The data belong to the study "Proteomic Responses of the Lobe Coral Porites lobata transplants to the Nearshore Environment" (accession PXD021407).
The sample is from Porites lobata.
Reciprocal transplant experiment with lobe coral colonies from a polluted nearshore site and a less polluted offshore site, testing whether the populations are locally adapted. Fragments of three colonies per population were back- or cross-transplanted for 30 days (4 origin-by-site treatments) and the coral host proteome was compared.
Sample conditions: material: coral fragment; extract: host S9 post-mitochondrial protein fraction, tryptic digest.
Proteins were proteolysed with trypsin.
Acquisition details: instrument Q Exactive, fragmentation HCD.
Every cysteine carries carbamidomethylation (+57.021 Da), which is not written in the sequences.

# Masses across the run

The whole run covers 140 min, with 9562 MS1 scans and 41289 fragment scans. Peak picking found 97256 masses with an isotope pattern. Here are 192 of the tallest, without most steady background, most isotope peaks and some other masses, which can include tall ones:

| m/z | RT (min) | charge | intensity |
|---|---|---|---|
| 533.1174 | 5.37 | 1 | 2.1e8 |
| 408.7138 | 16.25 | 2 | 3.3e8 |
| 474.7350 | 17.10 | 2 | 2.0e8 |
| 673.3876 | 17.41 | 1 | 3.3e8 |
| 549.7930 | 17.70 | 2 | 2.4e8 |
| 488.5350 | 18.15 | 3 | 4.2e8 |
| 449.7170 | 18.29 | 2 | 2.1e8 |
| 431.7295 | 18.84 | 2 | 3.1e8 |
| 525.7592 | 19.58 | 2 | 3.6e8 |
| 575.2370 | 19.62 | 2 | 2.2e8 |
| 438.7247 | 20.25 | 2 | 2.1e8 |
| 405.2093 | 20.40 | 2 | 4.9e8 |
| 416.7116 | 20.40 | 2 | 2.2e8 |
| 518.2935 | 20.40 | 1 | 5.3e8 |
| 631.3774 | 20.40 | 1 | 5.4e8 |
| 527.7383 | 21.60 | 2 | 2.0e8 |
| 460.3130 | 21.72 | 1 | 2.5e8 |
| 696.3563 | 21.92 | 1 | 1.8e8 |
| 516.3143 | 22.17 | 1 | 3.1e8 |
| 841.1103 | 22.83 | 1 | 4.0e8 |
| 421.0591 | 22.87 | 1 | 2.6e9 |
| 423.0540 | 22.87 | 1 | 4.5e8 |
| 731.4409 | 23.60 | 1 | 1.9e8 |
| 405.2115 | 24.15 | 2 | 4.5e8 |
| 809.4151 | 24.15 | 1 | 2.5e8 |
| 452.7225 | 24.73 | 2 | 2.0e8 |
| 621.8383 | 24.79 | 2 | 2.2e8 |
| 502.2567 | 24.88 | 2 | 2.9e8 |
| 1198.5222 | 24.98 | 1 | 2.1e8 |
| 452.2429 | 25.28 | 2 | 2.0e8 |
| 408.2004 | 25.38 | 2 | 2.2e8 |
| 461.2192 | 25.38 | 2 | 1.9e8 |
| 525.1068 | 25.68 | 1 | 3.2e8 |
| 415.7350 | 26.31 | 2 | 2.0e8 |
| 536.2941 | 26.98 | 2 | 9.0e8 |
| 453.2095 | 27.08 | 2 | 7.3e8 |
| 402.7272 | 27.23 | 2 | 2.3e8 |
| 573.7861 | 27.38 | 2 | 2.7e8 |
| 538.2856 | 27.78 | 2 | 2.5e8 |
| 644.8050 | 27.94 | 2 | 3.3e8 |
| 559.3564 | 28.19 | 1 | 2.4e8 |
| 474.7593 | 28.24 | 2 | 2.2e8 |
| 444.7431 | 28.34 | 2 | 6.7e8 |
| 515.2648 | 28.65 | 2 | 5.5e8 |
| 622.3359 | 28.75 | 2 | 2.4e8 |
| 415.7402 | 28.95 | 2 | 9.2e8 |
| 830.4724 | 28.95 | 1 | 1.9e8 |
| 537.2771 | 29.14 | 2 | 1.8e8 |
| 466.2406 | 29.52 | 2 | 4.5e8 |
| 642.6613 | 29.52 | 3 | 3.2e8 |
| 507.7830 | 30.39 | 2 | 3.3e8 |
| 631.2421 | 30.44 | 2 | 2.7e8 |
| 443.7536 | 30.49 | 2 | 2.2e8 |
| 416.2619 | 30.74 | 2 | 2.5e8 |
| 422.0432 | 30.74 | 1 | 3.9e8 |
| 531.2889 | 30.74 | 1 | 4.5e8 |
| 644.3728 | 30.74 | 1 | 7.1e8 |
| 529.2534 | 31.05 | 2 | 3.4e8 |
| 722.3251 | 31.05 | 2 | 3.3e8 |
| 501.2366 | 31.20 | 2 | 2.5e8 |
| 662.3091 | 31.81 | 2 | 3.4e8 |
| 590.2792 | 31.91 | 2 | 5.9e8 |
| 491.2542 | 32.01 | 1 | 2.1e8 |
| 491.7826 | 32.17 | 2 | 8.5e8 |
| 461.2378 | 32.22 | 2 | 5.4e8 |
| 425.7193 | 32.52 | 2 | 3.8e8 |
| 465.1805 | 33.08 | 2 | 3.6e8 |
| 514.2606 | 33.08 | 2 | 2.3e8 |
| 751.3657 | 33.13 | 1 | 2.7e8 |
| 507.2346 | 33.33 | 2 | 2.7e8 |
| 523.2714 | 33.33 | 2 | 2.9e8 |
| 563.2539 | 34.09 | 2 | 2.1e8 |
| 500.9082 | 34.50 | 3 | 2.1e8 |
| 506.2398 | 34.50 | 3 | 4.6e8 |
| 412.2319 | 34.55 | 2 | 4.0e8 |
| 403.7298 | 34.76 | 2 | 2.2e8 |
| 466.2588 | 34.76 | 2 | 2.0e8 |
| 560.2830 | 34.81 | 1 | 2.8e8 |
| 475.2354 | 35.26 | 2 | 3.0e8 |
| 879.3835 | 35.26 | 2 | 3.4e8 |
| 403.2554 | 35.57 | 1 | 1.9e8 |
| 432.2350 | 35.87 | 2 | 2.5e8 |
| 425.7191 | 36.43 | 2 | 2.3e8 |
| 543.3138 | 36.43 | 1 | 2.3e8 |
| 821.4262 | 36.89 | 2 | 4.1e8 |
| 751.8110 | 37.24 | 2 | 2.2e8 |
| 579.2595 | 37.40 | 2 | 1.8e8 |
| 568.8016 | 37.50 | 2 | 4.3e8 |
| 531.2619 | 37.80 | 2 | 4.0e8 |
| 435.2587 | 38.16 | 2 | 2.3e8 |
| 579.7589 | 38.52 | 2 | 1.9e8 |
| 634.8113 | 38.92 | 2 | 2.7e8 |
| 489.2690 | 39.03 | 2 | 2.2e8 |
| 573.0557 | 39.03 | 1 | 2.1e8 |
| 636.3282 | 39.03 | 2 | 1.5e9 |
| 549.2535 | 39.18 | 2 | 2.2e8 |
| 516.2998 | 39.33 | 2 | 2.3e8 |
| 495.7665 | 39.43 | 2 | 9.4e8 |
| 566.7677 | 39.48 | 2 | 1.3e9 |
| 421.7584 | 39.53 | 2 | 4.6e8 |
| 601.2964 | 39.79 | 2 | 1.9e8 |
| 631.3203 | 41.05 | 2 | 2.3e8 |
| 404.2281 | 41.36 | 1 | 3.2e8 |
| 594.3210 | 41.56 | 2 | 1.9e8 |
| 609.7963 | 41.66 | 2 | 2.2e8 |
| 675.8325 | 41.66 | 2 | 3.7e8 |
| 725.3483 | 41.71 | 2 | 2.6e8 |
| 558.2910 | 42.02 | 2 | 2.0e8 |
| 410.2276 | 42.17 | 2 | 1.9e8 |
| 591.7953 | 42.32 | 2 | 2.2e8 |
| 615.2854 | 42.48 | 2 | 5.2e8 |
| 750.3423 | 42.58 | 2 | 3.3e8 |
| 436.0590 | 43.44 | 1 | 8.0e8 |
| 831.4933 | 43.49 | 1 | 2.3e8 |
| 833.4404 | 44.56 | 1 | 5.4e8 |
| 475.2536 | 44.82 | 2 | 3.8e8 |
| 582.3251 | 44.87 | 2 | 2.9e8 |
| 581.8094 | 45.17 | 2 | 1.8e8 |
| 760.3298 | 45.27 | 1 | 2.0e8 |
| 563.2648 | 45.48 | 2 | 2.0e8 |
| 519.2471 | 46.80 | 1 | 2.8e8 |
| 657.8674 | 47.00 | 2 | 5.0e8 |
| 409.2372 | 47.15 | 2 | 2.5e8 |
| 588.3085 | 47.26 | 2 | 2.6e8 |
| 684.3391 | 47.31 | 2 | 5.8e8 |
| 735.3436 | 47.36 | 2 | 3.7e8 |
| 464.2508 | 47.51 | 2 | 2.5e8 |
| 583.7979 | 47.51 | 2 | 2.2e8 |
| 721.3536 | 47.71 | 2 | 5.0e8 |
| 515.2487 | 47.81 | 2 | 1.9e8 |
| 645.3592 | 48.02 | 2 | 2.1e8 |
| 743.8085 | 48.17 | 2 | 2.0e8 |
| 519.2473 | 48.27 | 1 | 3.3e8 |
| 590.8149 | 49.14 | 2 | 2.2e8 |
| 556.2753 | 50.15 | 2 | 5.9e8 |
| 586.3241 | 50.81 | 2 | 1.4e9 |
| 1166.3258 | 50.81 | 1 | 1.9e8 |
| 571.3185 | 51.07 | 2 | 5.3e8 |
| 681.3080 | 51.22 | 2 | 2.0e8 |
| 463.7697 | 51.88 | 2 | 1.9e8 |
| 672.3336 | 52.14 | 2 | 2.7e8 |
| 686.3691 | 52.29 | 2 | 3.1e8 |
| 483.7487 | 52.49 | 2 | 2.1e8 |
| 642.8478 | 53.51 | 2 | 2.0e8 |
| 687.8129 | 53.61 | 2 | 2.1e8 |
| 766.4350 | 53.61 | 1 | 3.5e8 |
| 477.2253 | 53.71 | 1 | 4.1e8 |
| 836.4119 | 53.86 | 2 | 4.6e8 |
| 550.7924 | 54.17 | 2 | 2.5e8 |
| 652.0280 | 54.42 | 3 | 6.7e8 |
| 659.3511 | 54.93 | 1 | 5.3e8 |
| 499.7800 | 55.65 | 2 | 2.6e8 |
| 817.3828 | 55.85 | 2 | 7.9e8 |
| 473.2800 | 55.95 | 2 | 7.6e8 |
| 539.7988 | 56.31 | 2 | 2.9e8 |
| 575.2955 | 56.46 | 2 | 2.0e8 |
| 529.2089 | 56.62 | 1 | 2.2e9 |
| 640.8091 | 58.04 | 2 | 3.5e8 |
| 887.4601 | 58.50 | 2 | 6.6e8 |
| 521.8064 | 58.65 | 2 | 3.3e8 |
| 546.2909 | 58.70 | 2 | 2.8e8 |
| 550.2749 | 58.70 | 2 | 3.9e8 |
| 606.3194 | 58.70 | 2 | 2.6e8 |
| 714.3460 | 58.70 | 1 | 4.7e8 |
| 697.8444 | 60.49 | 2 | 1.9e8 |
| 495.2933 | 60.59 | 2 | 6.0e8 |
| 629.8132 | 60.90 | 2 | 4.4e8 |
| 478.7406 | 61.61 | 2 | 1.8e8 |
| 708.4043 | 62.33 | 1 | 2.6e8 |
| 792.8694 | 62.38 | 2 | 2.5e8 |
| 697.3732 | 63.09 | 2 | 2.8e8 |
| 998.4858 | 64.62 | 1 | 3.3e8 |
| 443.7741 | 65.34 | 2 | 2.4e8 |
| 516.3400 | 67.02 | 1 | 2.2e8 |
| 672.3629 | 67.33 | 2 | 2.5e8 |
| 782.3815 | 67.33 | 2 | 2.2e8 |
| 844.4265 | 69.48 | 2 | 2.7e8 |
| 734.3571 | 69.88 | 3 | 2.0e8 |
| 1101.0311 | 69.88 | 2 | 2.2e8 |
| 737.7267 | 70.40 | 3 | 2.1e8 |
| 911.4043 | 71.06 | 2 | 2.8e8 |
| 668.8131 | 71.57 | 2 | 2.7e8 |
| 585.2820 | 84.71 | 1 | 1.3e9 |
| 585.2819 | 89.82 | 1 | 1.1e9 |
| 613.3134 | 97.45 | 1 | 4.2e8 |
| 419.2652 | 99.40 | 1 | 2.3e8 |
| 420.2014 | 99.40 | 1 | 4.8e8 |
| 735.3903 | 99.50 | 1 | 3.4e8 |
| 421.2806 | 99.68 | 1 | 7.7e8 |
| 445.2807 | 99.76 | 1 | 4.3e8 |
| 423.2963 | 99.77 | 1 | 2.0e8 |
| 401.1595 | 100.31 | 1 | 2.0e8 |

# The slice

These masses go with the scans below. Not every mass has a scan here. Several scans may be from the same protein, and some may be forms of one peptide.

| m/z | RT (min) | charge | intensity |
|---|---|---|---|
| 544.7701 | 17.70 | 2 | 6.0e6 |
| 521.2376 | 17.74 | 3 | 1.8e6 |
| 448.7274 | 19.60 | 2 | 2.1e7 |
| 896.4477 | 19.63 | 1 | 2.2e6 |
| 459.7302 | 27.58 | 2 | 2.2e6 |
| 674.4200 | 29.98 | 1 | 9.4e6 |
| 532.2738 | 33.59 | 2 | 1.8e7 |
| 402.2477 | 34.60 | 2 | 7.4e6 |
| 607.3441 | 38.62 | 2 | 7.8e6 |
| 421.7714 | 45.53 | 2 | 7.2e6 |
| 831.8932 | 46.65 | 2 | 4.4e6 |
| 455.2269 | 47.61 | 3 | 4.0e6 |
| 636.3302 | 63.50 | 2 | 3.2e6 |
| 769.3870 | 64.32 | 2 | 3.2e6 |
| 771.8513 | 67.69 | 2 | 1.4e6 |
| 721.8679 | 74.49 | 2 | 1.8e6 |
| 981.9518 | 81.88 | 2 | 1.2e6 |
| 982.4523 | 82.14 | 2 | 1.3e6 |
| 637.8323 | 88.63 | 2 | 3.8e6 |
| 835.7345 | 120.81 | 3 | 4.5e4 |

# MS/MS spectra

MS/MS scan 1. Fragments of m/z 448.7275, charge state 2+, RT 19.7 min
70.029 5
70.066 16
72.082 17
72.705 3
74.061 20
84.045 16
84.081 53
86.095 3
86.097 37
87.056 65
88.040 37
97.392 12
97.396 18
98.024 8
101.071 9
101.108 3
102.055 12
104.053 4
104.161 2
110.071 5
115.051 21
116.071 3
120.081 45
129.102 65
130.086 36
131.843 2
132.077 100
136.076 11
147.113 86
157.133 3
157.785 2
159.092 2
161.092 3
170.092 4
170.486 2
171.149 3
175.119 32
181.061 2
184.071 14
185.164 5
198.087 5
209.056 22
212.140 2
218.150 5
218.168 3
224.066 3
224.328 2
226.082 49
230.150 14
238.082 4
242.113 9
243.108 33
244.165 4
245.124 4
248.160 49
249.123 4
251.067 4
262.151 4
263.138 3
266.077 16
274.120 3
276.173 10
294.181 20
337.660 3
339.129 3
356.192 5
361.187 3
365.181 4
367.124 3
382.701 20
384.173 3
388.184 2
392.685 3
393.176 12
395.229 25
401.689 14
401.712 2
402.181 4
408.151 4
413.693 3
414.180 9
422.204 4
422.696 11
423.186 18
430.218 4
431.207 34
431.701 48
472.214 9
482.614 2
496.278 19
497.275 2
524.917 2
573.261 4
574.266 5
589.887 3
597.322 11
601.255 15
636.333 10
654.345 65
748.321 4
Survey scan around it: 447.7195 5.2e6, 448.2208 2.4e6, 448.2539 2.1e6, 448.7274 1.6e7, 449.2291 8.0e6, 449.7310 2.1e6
Hits:
- NQGTTFTK: 0.99
Protein: Large ribosomal subunit protein eL28 (PLOB_00000932, A0ABN8N643)
Fragment matches: {"y1": 147.113, "y2": 248.160, "y3": 395.229, "y4": 496.278, "y5": 597.322, "y6": 654.345, "b2": 243.108, "y1-18": 129.102, "y1-17": 130.086, "y2-18": 230.150, "y6-18": 636.333, "y7-18^2": 382.701, "b2-17": 226.082, "a1": 87.056, "internal QGTT": 388.184, "immonium T": 74.061, "immonium Q-17": 84.045, "immonium K-17": 84.081, "immonium Q": 101.071, "immonium K": 101.108, "immonium F": 120.081}

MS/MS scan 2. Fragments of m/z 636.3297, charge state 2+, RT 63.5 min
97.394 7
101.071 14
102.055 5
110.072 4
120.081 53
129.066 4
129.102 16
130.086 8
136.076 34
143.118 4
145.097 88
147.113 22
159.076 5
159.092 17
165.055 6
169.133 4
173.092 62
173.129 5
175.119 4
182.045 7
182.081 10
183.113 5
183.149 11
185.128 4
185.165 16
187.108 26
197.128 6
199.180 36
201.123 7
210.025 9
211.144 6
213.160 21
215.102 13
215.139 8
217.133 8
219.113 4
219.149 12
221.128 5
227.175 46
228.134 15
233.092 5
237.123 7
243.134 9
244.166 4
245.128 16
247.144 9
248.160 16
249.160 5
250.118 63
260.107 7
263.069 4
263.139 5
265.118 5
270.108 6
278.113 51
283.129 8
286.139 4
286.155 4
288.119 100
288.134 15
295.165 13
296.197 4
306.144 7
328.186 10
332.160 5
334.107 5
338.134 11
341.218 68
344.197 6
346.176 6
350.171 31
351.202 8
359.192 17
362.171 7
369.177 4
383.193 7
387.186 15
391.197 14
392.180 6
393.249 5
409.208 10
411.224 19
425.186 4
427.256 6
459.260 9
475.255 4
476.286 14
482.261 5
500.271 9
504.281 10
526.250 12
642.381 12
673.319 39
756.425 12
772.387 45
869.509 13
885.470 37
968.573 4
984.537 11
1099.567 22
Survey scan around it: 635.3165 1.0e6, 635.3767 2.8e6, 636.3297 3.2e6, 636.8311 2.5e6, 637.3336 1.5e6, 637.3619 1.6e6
Hits:
- TADVLVFDYTK: 0.99
Protein: Histone-binding protein RBBP4-like N-terminal domain-containing protein (PLOB_00000008, A0ABN8MST7)
Fragment matches: {"y1": 147.113, "y2": 248.160, "y3": 411.224, "y4": 526.250, "y5": 673.319, "y6": 772.387, "y7": 885.470, "y8": 984.537, "y9": 1099.567, "b2": 173.092, "b3": 288.119, "b4": 387.186, "b5": 500.271, "y1-18": 129.102, "y1-17": 130.086, "b3-18": 270.108, "b4-18": 369.177, "b5-18": 482.261, "a2": 145.097, "a4": 359.192, "internal ADV": 286.139, "internal DVL": 328.186, "internal VFD": 362.171, "internal DVLV": 427.256, "internal LVFD": 475.255, "immonium F": 120.081, "immonium Y": 136.076}

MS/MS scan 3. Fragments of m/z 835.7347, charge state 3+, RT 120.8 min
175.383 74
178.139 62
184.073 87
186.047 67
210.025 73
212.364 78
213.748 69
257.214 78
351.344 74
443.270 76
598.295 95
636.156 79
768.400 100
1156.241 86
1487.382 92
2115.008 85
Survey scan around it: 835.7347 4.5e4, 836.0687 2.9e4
Hits: unidentified

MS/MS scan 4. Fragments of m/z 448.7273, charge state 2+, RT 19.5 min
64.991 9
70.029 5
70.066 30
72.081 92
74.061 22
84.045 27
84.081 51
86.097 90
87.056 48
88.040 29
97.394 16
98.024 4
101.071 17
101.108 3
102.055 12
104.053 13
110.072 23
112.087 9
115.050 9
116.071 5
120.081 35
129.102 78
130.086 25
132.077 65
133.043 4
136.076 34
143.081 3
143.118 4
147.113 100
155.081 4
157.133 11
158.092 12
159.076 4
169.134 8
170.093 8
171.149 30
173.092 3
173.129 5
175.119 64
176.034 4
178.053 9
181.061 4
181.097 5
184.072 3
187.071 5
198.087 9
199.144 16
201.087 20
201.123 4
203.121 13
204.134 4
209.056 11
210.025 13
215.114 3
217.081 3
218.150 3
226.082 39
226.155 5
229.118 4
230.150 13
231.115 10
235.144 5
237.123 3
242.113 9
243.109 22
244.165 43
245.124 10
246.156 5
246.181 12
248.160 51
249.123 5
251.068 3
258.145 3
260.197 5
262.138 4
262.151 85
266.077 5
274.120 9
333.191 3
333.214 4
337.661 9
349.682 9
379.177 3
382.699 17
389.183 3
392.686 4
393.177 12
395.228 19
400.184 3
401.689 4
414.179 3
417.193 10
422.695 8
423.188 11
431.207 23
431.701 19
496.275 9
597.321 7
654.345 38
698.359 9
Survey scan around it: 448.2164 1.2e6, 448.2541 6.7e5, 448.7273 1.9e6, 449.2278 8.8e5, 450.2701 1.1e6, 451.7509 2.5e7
Same precursor as scan 1 and at about the same time. The peaks in common include that scan's b2, y1, y2, y3, y4, y5 and y6.
Hits:
- NQGTTFTK: 0.99
Protein: Large ribosomal subunit protein eL28 (PLOB_00000932, A0ABN8N643)
Fragment matches: {"y1": 147.113, "y2": 248.160, "y3": 395.228, "y4": 496.275, "y5": 597.321, "y6": 654.345, "b2": 243.109, "y1-18": 129.102, "y1-17": 130.086, "y2-18": 230.150, "y7-18^2": 382.699, "b2-17": 226.082, "a1": 87.056, "a2": 215.114, "immonium T": 74.061, "immonium Q-17": 84.045, "immonium K-17": 84.081, "immonium Q": 101.071, "immonium K": 101.108, "immonium F": 120.081}

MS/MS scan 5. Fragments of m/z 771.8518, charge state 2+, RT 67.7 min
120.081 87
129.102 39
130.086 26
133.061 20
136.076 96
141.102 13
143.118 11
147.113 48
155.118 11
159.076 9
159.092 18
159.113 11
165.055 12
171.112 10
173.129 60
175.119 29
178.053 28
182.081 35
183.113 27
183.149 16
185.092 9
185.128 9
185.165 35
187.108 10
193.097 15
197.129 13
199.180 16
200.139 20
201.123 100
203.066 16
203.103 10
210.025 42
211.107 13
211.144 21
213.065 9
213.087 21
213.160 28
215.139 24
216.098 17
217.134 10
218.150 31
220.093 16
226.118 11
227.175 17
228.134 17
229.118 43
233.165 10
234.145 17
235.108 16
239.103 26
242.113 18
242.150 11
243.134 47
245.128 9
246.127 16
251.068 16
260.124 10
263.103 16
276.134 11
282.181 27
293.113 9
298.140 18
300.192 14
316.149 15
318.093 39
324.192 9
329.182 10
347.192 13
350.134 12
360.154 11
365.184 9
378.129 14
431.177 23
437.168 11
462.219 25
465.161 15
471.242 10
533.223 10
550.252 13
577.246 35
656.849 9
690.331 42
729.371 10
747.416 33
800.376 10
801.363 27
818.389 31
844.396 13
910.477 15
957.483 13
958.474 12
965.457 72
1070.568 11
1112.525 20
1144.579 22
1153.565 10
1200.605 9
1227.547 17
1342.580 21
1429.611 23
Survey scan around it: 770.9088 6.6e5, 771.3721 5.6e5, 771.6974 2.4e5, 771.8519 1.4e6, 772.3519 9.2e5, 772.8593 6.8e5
Hits:
- LSDDFFQLDDEAK: 0.99
Protein: Fe2OG dioxygenase domain-containing protein (PLOB_00025391, A0ABN8MSH0)
Fragment matches: {"y1": 147.113, "y2": 218.150, "y3": 347.192, "y4": 462.219, "y5": 577.246, "y6": 690.331, "y7": 818.389, "y8": 965.457, "y9": 1112.525, "y10": 1227.547, "y11": 1342.580, "y12": 1429.611, "b2": 201.123, "b3": 316.149, "b4": 431.177, "y1-18": 129.102, "y1-17": 130.086, "y2-18": 200.139, "y3-18": 329.182, "y7-18": 800.376, "y7-17": 801.363, "b2-18": 183.113, "b3-18": 298.140, "a2": 173.129, "internal SDD": 318.093, "internal DDF": 378.129, "internal SDDF": 465.161, "immonium F": 120.081}

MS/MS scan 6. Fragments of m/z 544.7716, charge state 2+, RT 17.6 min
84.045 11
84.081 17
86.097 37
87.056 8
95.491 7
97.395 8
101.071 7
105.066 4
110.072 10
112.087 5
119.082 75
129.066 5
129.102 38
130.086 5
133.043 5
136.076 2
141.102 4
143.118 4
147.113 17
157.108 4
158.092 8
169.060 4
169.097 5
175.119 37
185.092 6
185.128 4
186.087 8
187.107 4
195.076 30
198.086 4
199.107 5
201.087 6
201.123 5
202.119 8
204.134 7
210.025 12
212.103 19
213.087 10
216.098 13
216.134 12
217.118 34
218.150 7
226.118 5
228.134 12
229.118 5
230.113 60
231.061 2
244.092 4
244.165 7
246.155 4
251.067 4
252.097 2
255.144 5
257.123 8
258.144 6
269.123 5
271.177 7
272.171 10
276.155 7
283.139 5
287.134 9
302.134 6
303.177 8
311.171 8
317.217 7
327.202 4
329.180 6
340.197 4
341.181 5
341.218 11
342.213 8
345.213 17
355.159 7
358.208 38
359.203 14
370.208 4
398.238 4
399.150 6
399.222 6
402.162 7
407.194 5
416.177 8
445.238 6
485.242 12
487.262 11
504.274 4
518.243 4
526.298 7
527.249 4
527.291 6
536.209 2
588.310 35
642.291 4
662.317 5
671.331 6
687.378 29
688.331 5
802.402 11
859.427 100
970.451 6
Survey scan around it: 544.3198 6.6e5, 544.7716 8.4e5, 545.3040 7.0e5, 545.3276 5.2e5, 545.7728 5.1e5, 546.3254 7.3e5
Hits:
- TQGDVTQSPR: 0.99
Protein: Hypoxia up-regulated protein 1 (PLOB_00012839, A0ABN8QYV9)
Fragment matches: {"y1": 175.119, "y2": 272.171, "y3": 359.203, "y4": 487.262, "y5": 588.310, "y6": 687.378, "y7": 802.402, "y8": 859.427, "b2": 230.113, "b3": 287.134, "b4": 402.162, "y1-18": 157.108, "y1-17": 158.092, "y2-17": 255.144, "y9-17": 970.451, "y9-18^2": 485.242, "b2-18": 212.103, "b2-17": 213.087, "b3-18": 269.123, "a2": 202.119, "internal VTQ-18": 311.171, "internal VTQ": 329.180, "immonium Q-17": 84.045, "immonium Q": 101.071, "immonium R-17": 112.087}

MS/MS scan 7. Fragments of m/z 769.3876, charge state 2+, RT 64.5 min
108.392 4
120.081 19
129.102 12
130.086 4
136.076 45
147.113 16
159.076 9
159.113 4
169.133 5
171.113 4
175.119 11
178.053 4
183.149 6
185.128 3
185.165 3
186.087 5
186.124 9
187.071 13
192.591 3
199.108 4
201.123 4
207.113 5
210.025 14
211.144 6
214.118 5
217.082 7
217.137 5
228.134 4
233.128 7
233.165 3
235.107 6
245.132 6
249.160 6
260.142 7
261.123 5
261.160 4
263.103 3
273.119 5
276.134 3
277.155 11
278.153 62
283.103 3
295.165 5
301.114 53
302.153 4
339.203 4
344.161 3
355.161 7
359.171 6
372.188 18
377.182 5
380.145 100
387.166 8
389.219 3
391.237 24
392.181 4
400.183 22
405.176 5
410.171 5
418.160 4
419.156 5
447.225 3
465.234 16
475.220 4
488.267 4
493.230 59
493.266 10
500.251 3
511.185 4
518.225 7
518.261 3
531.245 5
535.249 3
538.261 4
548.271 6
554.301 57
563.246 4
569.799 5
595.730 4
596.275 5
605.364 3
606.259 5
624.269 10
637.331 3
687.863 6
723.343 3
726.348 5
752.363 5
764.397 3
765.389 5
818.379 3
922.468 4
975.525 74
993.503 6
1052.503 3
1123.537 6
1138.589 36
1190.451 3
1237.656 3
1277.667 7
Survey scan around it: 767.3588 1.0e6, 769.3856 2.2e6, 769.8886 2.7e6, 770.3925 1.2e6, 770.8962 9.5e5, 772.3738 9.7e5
Hits:
- DANVYPIQVSFER: 0.99
Protein: Hypoxia up-regulated protein 1 (PLOB_00012839, A0ABN8QYV9)
Fragment matches: {"y1": 175.119, "y4": 538.261, "y5": 637.331, "y6": 765.389, "y8": 975.525, "y8^2": 488.267, "y9": 1138.589, "y9^2": 569.799, "y10": 1237.656, "b2": 187.071, "b3": 301.114, "b4": 400.183, "b5": 563.246, "b3-18": 283.103, "a2": 159.076, "a3": 273.119, "a4": 372.188, "a5": 535.249, "internal PIQ": 339.203, "internal NVY": 377.182, "immonium F": 120.081, "immonium Y": 136.076}

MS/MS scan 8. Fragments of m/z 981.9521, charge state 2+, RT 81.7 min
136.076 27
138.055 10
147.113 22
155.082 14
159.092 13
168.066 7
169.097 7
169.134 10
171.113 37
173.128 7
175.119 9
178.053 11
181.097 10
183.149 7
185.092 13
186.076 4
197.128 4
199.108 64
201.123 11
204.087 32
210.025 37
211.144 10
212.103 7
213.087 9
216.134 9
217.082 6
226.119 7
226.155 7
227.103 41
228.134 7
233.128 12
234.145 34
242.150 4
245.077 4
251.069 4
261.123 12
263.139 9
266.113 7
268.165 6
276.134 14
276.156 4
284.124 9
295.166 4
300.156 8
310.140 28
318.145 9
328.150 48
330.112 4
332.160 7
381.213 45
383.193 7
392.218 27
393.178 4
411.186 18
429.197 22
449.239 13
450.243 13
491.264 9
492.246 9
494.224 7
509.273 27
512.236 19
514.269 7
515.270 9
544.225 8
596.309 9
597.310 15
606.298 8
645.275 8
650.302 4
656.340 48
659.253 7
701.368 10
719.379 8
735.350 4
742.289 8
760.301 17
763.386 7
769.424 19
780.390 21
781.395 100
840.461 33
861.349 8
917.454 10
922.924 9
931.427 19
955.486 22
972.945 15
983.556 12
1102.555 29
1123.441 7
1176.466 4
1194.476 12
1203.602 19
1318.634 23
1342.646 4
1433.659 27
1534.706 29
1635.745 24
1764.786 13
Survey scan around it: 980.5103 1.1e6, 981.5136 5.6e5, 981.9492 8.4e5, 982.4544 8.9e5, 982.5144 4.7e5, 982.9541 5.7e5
Hits:
- TPETTDDTFDALFQFSK: 0.99
Protein: 3-hydroxyacyl-CoA dehydrogenase (PLOB_00001394, A0ABN8Q570)
Fragment matches: {"y1": 147.113, "y2": 234.145, "y3": 381.213, "y4": 509.273, "y5": 656.340, "y6": 769.424, "y7": 840.461, "y8": 955.486, "y9": 1102.555, "y10": 1203.602, "y11": 1318.634, "y12": 1433.659, "y13": 1534.706, "y14": 1635.745, "y15": 1764.786, "y16^2": 931.427, "b2": 199.108, "b3": 328.150, "b4": 429.197, "b6": 645.275, "b7": 760.301, "b8": 861.349, "b10": 1123.441, "b11": 1194.476, "y2-18": 216.134, "y4-18": 491.264, "y4-17": 492.246, "b2-18": 181.097, "b3-18": 310.140, "b4-18": 411.186, "b5-18": 512.236, "b7-18": 742.289, "b11-18": 1176.466, "a2": 171.113, "a3": 300.156, "prec-18^2": 972.945, "internal TD": 217.082, "internal PE": 227.103, "internal FQ": 276.134, "internal PETTD": 544.225, "internal PETTDD": 659.253}

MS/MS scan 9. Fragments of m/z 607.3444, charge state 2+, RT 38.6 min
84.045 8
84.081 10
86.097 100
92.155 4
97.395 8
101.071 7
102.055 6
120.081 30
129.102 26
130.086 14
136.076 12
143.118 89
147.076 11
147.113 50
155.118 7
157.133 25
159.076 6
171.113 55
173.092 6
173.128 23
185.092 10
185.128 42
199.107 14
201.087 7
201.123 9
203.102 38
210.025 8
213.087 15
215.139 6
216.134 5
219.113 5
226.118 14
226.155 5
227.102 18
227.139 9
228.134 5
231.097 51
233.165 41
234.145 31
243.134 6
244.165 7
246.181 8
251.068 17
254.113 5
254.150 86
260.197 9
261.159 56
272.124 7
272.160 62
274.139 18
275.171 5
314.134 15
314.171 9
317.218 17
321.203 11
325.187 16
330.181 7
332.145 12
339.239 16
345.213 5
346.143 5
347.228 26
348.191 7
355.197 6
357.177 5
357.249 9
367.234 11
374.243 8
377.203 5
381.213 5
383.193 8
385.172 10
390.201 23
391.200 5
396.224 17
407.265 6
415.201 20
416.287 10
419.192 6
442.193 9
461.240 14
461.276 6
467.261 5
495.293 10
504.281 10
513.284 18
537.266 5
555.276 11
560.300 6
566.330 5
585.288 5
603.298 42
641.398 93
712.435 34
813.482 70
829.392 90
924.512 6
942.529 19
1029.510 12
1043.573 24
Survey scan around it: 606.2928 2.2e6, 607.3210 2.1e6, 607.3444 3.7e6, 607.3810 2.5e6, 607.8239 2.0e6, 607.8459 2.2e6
Hits:
- GITETAPQVAVK: 0.99
Protein: Hypoxia up-regulated protein 1 (PLOB_00012839, A0ABN8QYV9)
Fragment matches: {"y1": 147.113, "y2": 246.181, "y3": 317.218, "y4": 416.287, "y6": 641.398, "y6^2": 321.203, "y7": 712.435, "y8": 813.482, "y9": 942.529, "y10": 1043.573, "b2": 171.113, "b3": 272.160, "y1-18": 129.102, "y1-17": 130.086, "y9-18": 924.512, "y10-18^2": 513.284, "b3-18": 254.150, "b4-18": 383.193, "b6-18": 555.276, "a2": 143.118, "a3": 244.165, "internal TA": 173.092, "internal TE-28": 203.102, "internal TE-18": 213.087, "internal IT": 215.139, "internal PQ": 226.118, "internal QV": 228.134, "internal TE": 231.097, "internal TET-18": 314.134, "internal PQV": 325.187, "internal TET": 332.145, "internal APQV": 396.224, "internal PQVAV": 495.293, "immonium E-18": 84.045, "immonium K-17": 84.081, "immonium L/I": 86.097, "immonium Q": 101.071, "immonium E": 102.055}
Probably co-isolated: IASIPEPETEK (2+), giving b2 185.128, y3 377.203, y5 603.298, y7 829.392, y9 1029.510

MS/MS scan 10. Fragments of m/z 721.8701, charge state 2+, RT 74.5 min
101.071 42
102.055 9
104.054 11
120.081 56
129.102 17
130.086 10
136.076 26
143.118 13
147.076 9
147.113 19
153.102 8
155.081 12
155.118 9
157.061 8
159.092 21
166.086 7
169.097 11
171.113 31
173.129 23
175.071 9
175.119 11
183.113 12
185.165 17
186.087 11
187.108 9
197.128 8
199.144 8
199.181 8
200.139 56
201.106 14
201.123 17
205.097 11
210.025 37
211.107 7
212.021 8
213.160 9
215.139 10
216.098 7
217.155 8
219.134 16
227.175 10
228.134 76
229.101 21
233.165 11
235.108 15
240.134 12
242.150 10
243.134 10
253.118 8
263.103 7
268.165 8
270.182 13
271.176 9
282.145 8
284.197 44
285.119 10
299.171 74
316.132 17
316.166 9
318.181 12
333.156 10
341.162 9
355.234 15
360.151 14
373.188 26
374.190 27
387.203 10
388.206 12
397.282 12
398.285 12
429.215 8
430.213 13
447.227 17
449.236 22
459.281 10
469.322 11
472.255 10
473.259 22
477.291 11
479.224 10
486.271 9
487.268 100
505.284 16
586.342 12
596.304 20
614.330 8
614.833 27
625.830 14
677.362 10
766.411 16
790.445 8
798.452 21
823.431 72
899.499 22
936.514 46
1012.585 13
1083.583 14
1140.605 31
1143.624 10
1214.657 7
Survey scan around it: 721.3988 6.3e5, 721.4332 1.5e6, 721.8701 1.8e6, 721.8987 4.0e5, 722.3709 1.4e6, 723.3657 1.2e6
Hits:
- SSQGFLGGLFGGTSK: 0.99
Protein: Alpha-soluble NSF attachment protein (PLOB_00020641, A0ABN8NNF4)
Fragment matches: {"y1": 147.113, "y5": 449.236, "y6": 596.304, "y8": 766.411, "y9": 823.431, "y10": 936.514, "y11": 1083.583, "y12": 1140.605, "b2": 175.071, "b4": 360.151, "y1-18": 129.102, "y1-17": 130.086, "y13-18^2": 625.830, "b2-18": 157.061, "b3-18": 285.119, "a2": 147.076, "internal GGT": 216.098, "internal LGG": 228.134, "internal GFL": 318.181, "internal QGF": 333.156, "immonium Q": 101.071, "immonium F": 120.081}

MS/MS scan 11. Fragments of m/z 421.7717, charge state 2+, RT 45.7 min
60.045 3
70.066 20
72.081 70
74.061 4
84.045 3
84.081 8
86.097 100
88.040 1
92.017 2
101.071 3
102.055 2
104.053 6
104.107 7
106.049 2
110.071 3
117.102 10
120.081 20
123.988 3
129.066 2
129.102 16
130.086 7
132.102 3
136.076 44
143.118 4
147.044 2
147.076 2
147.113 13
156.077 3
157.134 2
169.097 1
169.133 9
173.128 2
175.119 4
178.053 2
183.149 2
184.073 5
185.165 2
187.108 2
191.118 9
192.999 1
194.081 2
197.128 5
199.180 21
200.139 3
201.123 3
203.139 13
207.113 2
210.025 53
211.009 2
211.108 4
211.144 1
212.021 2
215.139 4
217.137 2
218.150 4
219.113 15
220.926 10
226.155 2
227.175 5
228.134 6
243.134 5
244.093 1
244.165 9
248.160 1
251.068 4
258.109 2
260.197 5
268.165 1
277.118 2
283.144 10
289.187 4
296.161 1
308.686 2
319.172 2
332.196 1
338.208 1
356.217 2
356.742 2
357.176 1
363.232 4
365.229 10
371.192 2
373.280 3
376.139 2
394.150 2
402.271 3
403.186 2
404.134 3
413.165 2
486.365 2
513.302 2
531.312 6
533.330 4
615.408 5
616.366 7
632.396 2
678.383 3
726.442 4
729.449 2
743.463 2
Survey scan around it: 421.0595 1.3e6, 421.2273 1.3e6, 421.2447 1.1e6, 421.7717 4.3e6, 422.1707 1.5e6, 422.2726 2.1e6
Hits:
- LLENLLK: 0.25
- VQELLLK: 0.20
- VQELIIK: 0.20
- VQELILK: 0.20
- something else: 0.15
Fragment matches (best match): {"y1": 147.113, "y2": 260.197, "y3": 373.280, "y4^2": 244.165, "y5": 616.366, "y5^2": 308.686, "y6": 729.449, "y6^2": 365.229, "b2": 227.175, "b3": 356.217, "y1-18": 129.102, "y1-17": 130.086, "b3-18": 338.208, "a2": 199.180, "internal LEN": 357.176, "immonium E-18": 84.045, "immonium K-17": 84.081, "immonium L/I": 86.097, "immonium E": 102.055}

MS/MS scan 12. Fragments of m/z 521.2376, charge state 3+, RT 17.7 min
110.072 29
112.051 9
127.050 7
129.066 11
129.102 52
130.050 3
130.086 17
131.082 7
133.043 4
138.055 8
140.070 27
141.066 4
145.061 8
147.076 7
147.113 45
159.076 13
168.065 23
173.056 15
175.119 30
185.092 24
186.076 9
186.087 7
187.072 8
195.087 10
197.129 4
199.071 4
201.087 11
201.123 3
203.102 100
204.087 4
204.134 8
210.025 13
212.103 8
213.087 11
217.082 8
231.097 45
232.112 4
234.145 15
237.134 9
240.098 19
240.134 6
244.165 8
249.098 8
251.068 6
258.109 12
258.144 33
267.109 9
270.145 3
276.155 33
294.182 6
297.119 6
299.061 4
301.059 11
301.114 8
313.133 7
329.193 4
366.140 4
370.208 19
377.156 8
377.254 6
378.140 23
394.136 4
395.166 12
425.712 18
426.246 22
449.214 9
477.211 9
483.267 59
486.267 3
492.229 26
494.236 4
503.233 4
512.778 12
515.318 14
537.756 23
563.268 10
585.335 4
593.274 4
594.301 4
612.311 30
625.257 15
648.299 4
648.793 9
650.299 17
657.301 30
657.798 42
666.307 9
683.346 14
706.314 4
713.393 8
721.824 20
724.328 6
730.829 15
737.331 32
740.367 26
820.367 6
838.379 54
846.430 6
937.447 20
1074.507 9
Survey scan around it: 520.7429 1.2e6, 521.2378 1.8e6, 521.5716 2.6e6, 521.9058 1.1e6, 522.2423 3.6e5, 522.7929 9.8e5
Hits:
- TEQEHVTSSASEEK: 0.99
Protein: Tudor domain-containing protein (PLOB_00004992, A0ABN8QCE0)
Fragment matches: {"y1": 147.113, "y2": 276.155, "y3^2": 203.102, "y4": 492.229, "y5": 563.268, "y6": 650.299, "y7": 737.331, "y8": 838.379, "y9": 937.447, "y10": 1074.507, "y10^2": 537.756, "y12^2": 666.307, "y13^2": 730.829, "b2": 231.097, "b5": 625.257, "b5^2": 313.133, "b6": 724.328, "y1-18": 129.102, "y1-17": 130.086, "y2-18": 258.144, "y8-18": 820.367, "y11-18^2": 593.274, "y12-18^2": 657.301, "y12-17^2": 657.798, "y13-18^2": 721.824, "b2-18": 213.087, "b6-18": 706.314, "internal SA-28": 131.082, "internal SA-18": 141.066, "internal SA": 159.076, "internal SE-18": 199.071, "internal VT": 201.123, "internal SE": 217.082, "internal HV": 237.134, "internal EQ-18": 240.098, "internal EH-18": 249.098, "internal EQ": 258.109, "internal EH": 267.109, "internal QEH-18": 377.156, "internal QEH": 395.166, "internal QEHV": 494.236, "immonium H": 110.072}

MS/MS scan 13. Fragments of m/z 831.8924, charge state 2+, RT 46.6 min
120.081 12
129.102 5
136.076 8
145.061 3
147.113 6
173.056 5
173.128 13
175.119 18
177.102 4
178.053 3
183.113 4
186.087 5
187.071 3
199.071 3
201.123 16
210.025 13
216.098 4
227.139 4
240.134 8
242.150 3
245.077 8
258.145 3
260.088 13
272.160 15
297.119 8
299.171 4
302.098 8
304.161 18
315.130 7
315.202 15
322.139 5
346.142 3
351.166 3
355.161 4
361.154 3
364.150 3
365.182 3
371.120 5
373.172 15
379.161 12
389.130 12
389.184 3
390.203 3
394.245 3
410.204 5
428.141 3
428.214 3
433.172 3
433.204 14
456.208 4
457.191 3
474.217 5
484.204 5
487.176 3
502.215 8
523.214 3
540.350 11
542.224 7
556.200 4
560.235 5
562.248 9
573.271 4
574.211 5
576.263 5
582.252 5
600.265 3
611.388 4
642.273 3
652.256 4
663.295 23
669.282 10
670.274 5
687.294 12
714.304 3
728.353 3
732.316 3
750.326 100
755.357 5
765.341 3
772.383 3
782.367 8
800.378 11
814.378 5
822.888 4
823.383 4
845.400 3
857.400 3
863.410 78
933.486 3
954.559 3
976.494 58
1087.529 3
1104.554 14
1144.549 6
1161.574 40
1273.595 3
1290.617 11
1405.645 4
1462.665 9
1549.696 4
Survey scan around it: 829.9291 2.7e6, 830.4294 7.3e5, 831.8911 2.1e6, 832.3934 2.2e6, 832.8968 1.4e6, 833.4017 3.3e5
Hits:
- LSGDEGQLLSTEEER: 0.99
Protein: Hypoxia up-regulated protein 1 (PLOB_00012839, A0ABN8QYV9)
Fragment matches: {"y1": 175.119, "y2": 304.161, "y3": 433.204, "y4": 562.248, "y5": 663.295, "y6": 750.326, "y7": 863.410, "y8": 976.494, "y9": 1104.554, "y10": 1161.574, "y11": 1290.617, "y12": 1405.645, "y13": 1462.665, "y14": 1549.696, "b2": 201.123, "b3": 258.145, "b4": 373.172, "b5": 502.215, "b7": 687.294, "b8": 800.378, "y6-18": 732.316, "y7-18": 845.400, "y9-17": 1087.529, "y10-17": 1144.549, "y11-17": 1273.595, "b2-18": 183.113, "b3-18": 240.134, "b4-18": 355.161, "b5-18": 484.204, "b7-18": 669.282, "b7-17": 670.274, "b8-18": 782.367, "a2": 173.128, "a5": 474.217, "a8": 772.383, "prec-18^2": 822.888, "prec-17^2": 823.383, "internal SG": 145.061, "internal GD": 173.056, "internal GQ": 186.087, "internal EG": 187.071, "internal QL": 242.150, "internal DE": 245.077, "internal SGD": 260.088, "internal EGQ-18": 297.119, "internal GQL": 299.171, "internal GDE": 302.098, "internal EGQ": 315.130, "internal SGDE": 389.130, "internal EGQL": 428.214}

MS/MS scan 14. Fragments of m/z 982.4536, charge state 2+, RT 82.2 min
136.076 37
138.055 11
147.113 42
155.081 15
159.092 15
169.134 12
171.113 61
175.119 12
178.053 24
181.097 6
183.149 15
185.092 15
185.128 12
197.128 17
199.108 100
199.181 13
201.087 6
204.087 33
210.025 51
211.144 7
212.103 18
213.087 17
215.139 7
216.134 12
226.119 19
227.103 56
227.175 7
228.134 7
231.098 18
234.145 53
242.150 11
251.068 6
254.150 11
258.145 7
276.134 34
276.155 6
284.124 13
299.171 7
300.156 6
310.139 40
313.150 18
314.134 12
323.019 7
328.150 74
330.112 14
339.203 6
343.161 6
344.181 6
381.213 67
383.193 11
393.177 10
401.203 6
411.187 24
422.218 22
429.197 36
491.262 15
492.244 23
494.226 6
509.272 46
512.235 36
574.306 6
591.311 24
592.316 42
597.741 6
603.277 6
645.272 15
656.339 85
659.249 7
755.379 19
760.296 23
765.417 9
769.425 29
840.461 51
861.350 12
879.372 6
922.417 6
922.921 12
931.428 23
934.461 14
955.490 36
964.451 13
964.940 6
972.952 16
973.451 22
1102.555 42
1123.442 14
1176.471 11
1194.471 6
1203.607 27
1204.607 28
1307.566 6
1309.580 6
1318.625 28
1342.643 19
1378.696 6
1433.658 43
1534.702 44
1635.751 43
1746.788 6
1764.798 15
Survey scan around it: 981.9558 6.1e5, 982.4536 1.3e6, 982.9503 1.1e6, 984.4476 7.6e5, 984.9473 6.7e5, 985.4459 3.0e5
Hits:
- TPETTDDTFDALFQFSK isolated at M+1: 0.99
Protein: 3-hydroxyacyl-CoA dehydrogenase (PLOB_00001394, A0ABN8Q570)
Fragment matches: {"y1": 147.113, "y2": 234.145, "y3": 381.213, "y4": 509.272, "y5": 656.339, "y6": 769.425, "y7": 840.461, "y8": 955.490, "y9": 1102.555, "y10": 1203.607, "y11": 1318.625, "y12": 1433.658, "y13": 1534.702, "y14": 1635.751, "y15": 1764.798, "y16^2": 931.428, "b2": 199.108, "b3": 328.150, "b4": 429.197, "b6": 645.272, "b7": 760.296, "b8": 861.350, "b10": 1123.442, "b11": 1194.471, "b12": 1307.566, "y2-18": 216.134, "y4-18": 491.262, "y4-17": 492.244, "y15-18": 1746.788, "y16-18^2": 922.417, "y16-17^2": 922.921, "b2-18": 181.097, "b3-18": 310.139, "b4-18": 411.187, "b5-18": 512.235, "b11-18": 1176.471, "a2": 171.113, "a3": 300.156, "a4": 401.203, "prec-18^2": 972.952, "internal AL": 185.128, "internal ET-18": 213.087, "internal PE": 227.103, "internal ET": 231.098, "internal FQ": 276.134, "internal PETTDD": 659.249, "prec-18^2 M+1": 973.451, "y10 M+1": 1204.607}

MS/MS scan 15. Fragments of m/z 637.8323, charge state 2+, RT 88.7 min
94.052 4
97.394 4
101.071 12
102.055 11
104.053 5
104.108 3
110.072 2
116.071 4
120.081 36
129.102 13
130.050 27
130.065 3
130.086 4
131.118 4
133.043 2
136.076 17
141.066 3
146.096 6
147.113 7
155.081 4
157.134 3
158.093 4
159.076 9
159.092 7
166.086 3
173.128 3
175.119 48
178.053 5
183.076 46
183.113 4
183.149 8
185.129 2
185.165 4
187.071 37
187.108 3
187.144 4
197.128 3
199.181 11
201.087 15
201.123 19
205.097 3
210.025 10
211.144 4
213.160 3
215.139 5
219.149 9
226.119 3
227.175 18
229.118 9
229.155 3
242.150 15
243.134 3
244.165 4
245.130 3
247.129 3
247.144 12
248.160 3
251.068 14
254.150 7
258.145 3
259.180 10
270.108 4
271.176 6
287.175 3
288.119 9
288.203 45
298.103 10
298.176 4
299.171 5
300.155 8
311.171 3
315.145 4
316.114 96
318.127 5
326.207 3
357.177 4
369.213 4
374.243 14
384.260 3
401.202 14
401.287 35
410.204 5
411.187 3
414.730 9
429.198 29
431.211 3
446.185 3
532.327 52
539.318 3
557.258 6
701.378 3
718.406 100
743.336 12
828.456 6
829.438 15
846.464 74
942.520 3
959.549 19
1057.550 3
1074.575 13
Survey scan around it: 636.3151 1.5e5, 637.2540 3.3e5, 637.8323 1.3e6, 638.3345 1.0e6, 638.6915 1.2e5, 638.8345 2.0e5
Hits:
- (+42.01)-SADLQWMILR: 0.99
Protein: Large ribosomal subunit protein eL28 (PLOB_00000932, A0ABN8N643)
Fragment matches: {"y1": 175.119, "y2": 288.203, "y3": 401.287, "y4": 532.327, "y5": 718.406, "y6": 846.464, "y7": 959.549, "y8": 1074.575, "b1": 130.050, "b2": 201.087, "b3": 316.114, "b4": 429.198, "b5": 557.258, "b6": 743.336, "y1-17": 158.093, "y2-17": 271.176, "y3-17": 384.260, "y5-17": 701.378, "y6-17": 829.438, "y7-17": 942.520, "y8-17": 1057.550, "b2-18": 183.076, "b3-18": 298.103, "b4-18": 411.187, "a1": 102.055, "a3": 288.119, "a4": 401.202, "internal AD-28": 159.076, "internal AD": 187.071, "internal IL-28": 199.181, "internal DL-28": 201.123, "internal IL": 227.175, "internal DL": 229.118, "internal LQ": 242.150, "internal MI": 245.130, "internal ADL": 300.155, "internal QW": 315.145, "internal WM": 318.127, "internal DLQ": 357.177, "internal WMI": 431.211, "internal QWM": 446.185, "immonium Q": 101.071, "immonium M": 104.053, "immonium W": 159.092}

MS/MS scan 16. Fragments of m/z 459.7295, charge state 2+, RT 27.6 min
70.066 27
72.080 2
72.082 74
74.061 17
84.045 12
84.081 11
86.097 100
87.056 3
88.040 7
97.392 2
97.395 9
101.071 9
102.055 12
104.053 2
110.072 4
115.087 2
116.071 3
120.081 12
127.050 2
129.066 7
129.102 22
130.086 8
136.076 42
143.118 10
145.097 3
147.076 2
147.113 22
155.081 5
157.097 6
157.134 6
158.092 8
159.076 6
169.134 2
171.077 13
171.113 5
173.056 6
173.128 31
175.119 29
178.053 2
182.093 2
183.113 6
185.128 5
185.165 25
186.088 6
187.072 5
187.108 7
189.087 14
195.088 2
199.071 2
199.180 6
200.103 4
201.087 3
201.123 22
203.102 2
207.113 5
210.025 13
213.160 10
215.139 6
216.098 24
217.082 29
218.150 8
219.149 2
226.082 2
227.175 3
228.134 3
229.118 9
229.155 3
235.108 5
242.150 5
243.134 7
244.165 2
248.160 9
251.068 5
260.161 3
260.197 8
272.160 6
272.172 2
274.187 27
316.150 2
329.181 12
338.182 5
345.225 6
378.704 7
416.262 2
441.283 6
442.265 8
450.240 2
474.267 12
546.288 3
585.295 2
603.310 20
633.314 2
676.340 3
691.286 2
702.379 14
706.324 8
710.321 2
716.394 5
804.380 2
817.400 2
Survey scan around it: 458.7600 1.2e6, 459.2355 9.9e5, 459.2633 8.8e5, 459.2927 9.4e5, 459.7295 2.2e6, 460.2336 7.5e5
Hits:
- TDVEEAVR: 0.99
Protein: Alpha-soluble NSF attachment protein (PLOB_00020641, A0ABN8NNF4)
Fragment matches: {"y1": 175.119, "y2": 274.187, "y3": 345.225, "y4": 474.267, "y5": 603.310, "y6": 702.379, "y7": 817.400, "b2": 217.082, "b3": 316.150, "y1-17": 158.092, "y5-18": 585.295, "b2-18": 199.071, "a1": 74.061, "a2": 189.087, "immonium V": 72.082, "immonium E-18": 84.045, "immonium D": 88.040, "immonium E": 102.055}

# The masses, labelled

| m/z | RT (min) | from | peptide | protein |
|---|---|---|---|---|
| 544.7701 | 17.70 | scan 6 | TQGDVTQSPR | Hypoxia up-regulated protein 1 (A0ABN8QYV9) |
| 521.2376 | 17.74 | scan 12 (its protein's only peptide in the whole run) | TEQEHVTSSASEEK | Tudor domain-containing protein (A0ABN8QCE0) (rests on one peptide) |
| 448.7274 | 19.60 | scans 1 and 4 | NQGTTFTK | Large ribosomal subunit protein eL28 (A0ABN8N643) |
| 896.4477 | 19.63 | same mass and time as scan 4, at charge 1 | NQGTTFTK | Large ribosomal subunit protein eL28 (A0ABN8N643) |
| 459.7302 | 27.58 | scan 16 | TDVEEAVR | Alpha-soluble NSF attachment protein (A0ABN8NNF4) |
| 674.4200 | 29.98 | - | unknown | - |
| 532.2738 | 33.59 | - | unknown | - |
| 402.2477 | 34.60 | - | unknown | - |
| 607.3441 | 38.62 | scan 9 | GITETAPQVAVK | Hypoxia up-regulated protein 1 (A0ABN8QYV9) |
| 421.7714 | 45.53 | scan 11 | LLENLLK (only a guess) | - |
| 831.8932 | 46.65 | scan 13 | LSGDEGQLLSTEEER | Hypoxia up-regulated protein 1 (A0ABN8QYV9) |
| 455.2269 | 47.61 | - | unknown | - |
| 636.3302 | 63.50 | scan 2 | TADVLVFDYTK | Histone-binding protein RBBP4-like N-terminal domain-containing protein (A0ABN8MST7) |
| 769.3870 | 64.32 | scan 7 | DANVYPIQVSFER | Hypoxia up-regulated protein 1 (A0ABN8QYV9) |
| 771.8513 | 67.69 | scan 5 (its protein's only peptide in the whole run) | LSDDFFQLDDEAK | Fe2OG dioxygenase domain-containing protein (A0ABN8MSH0) (rests on one peptide) |
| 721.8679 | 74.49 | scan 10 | SSQGFLGGLFGGTSK | Alpha-soluble NSF attachment protein (A0ABN8NNF4) |
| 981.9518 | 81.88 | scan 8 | TPETTDDTFDALFQFSK | 3-hydroxyacyl-CoA dehydrogenase (A0ABN8Q570) |
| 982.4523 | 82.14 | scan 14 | TPETTDDTFDALFQFSK isolated at M+1 | 3-hydroxyacyl-CoA dehydrogenase (A0ABN8Q570) |
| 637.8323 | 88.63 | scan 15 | (+42.01)-SADLQWMILR | Large ribosomal subunit protein eL28 (A0ABN8N643) |
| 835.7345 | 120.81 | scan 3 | unknown | - |

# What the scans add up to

- Scans 1, 4 and 15: 2 peptides of Large ribosomal subunit protein eL28 (PLOB_00000932, A0ABN8N643). These scans cover residues 2-11 and 20-27 of its 137 residues.
- Scans 6, 7, 9 and 13: 4 peptides of Hypoxia up-regulated protein 1 (PLOB_00012839, A0ABN8QYV9). These scans cover residues 249-260, 291-300, 435-447 and 788-802 of its 1080 residues.
- Scans 10 and 16: 2 peptides of Alpha-soluble NSF attachment protein (PLOB_00020641, A0ABN8NNF4). These scans cover residues 20-34 and 92-99 of its 291 residues.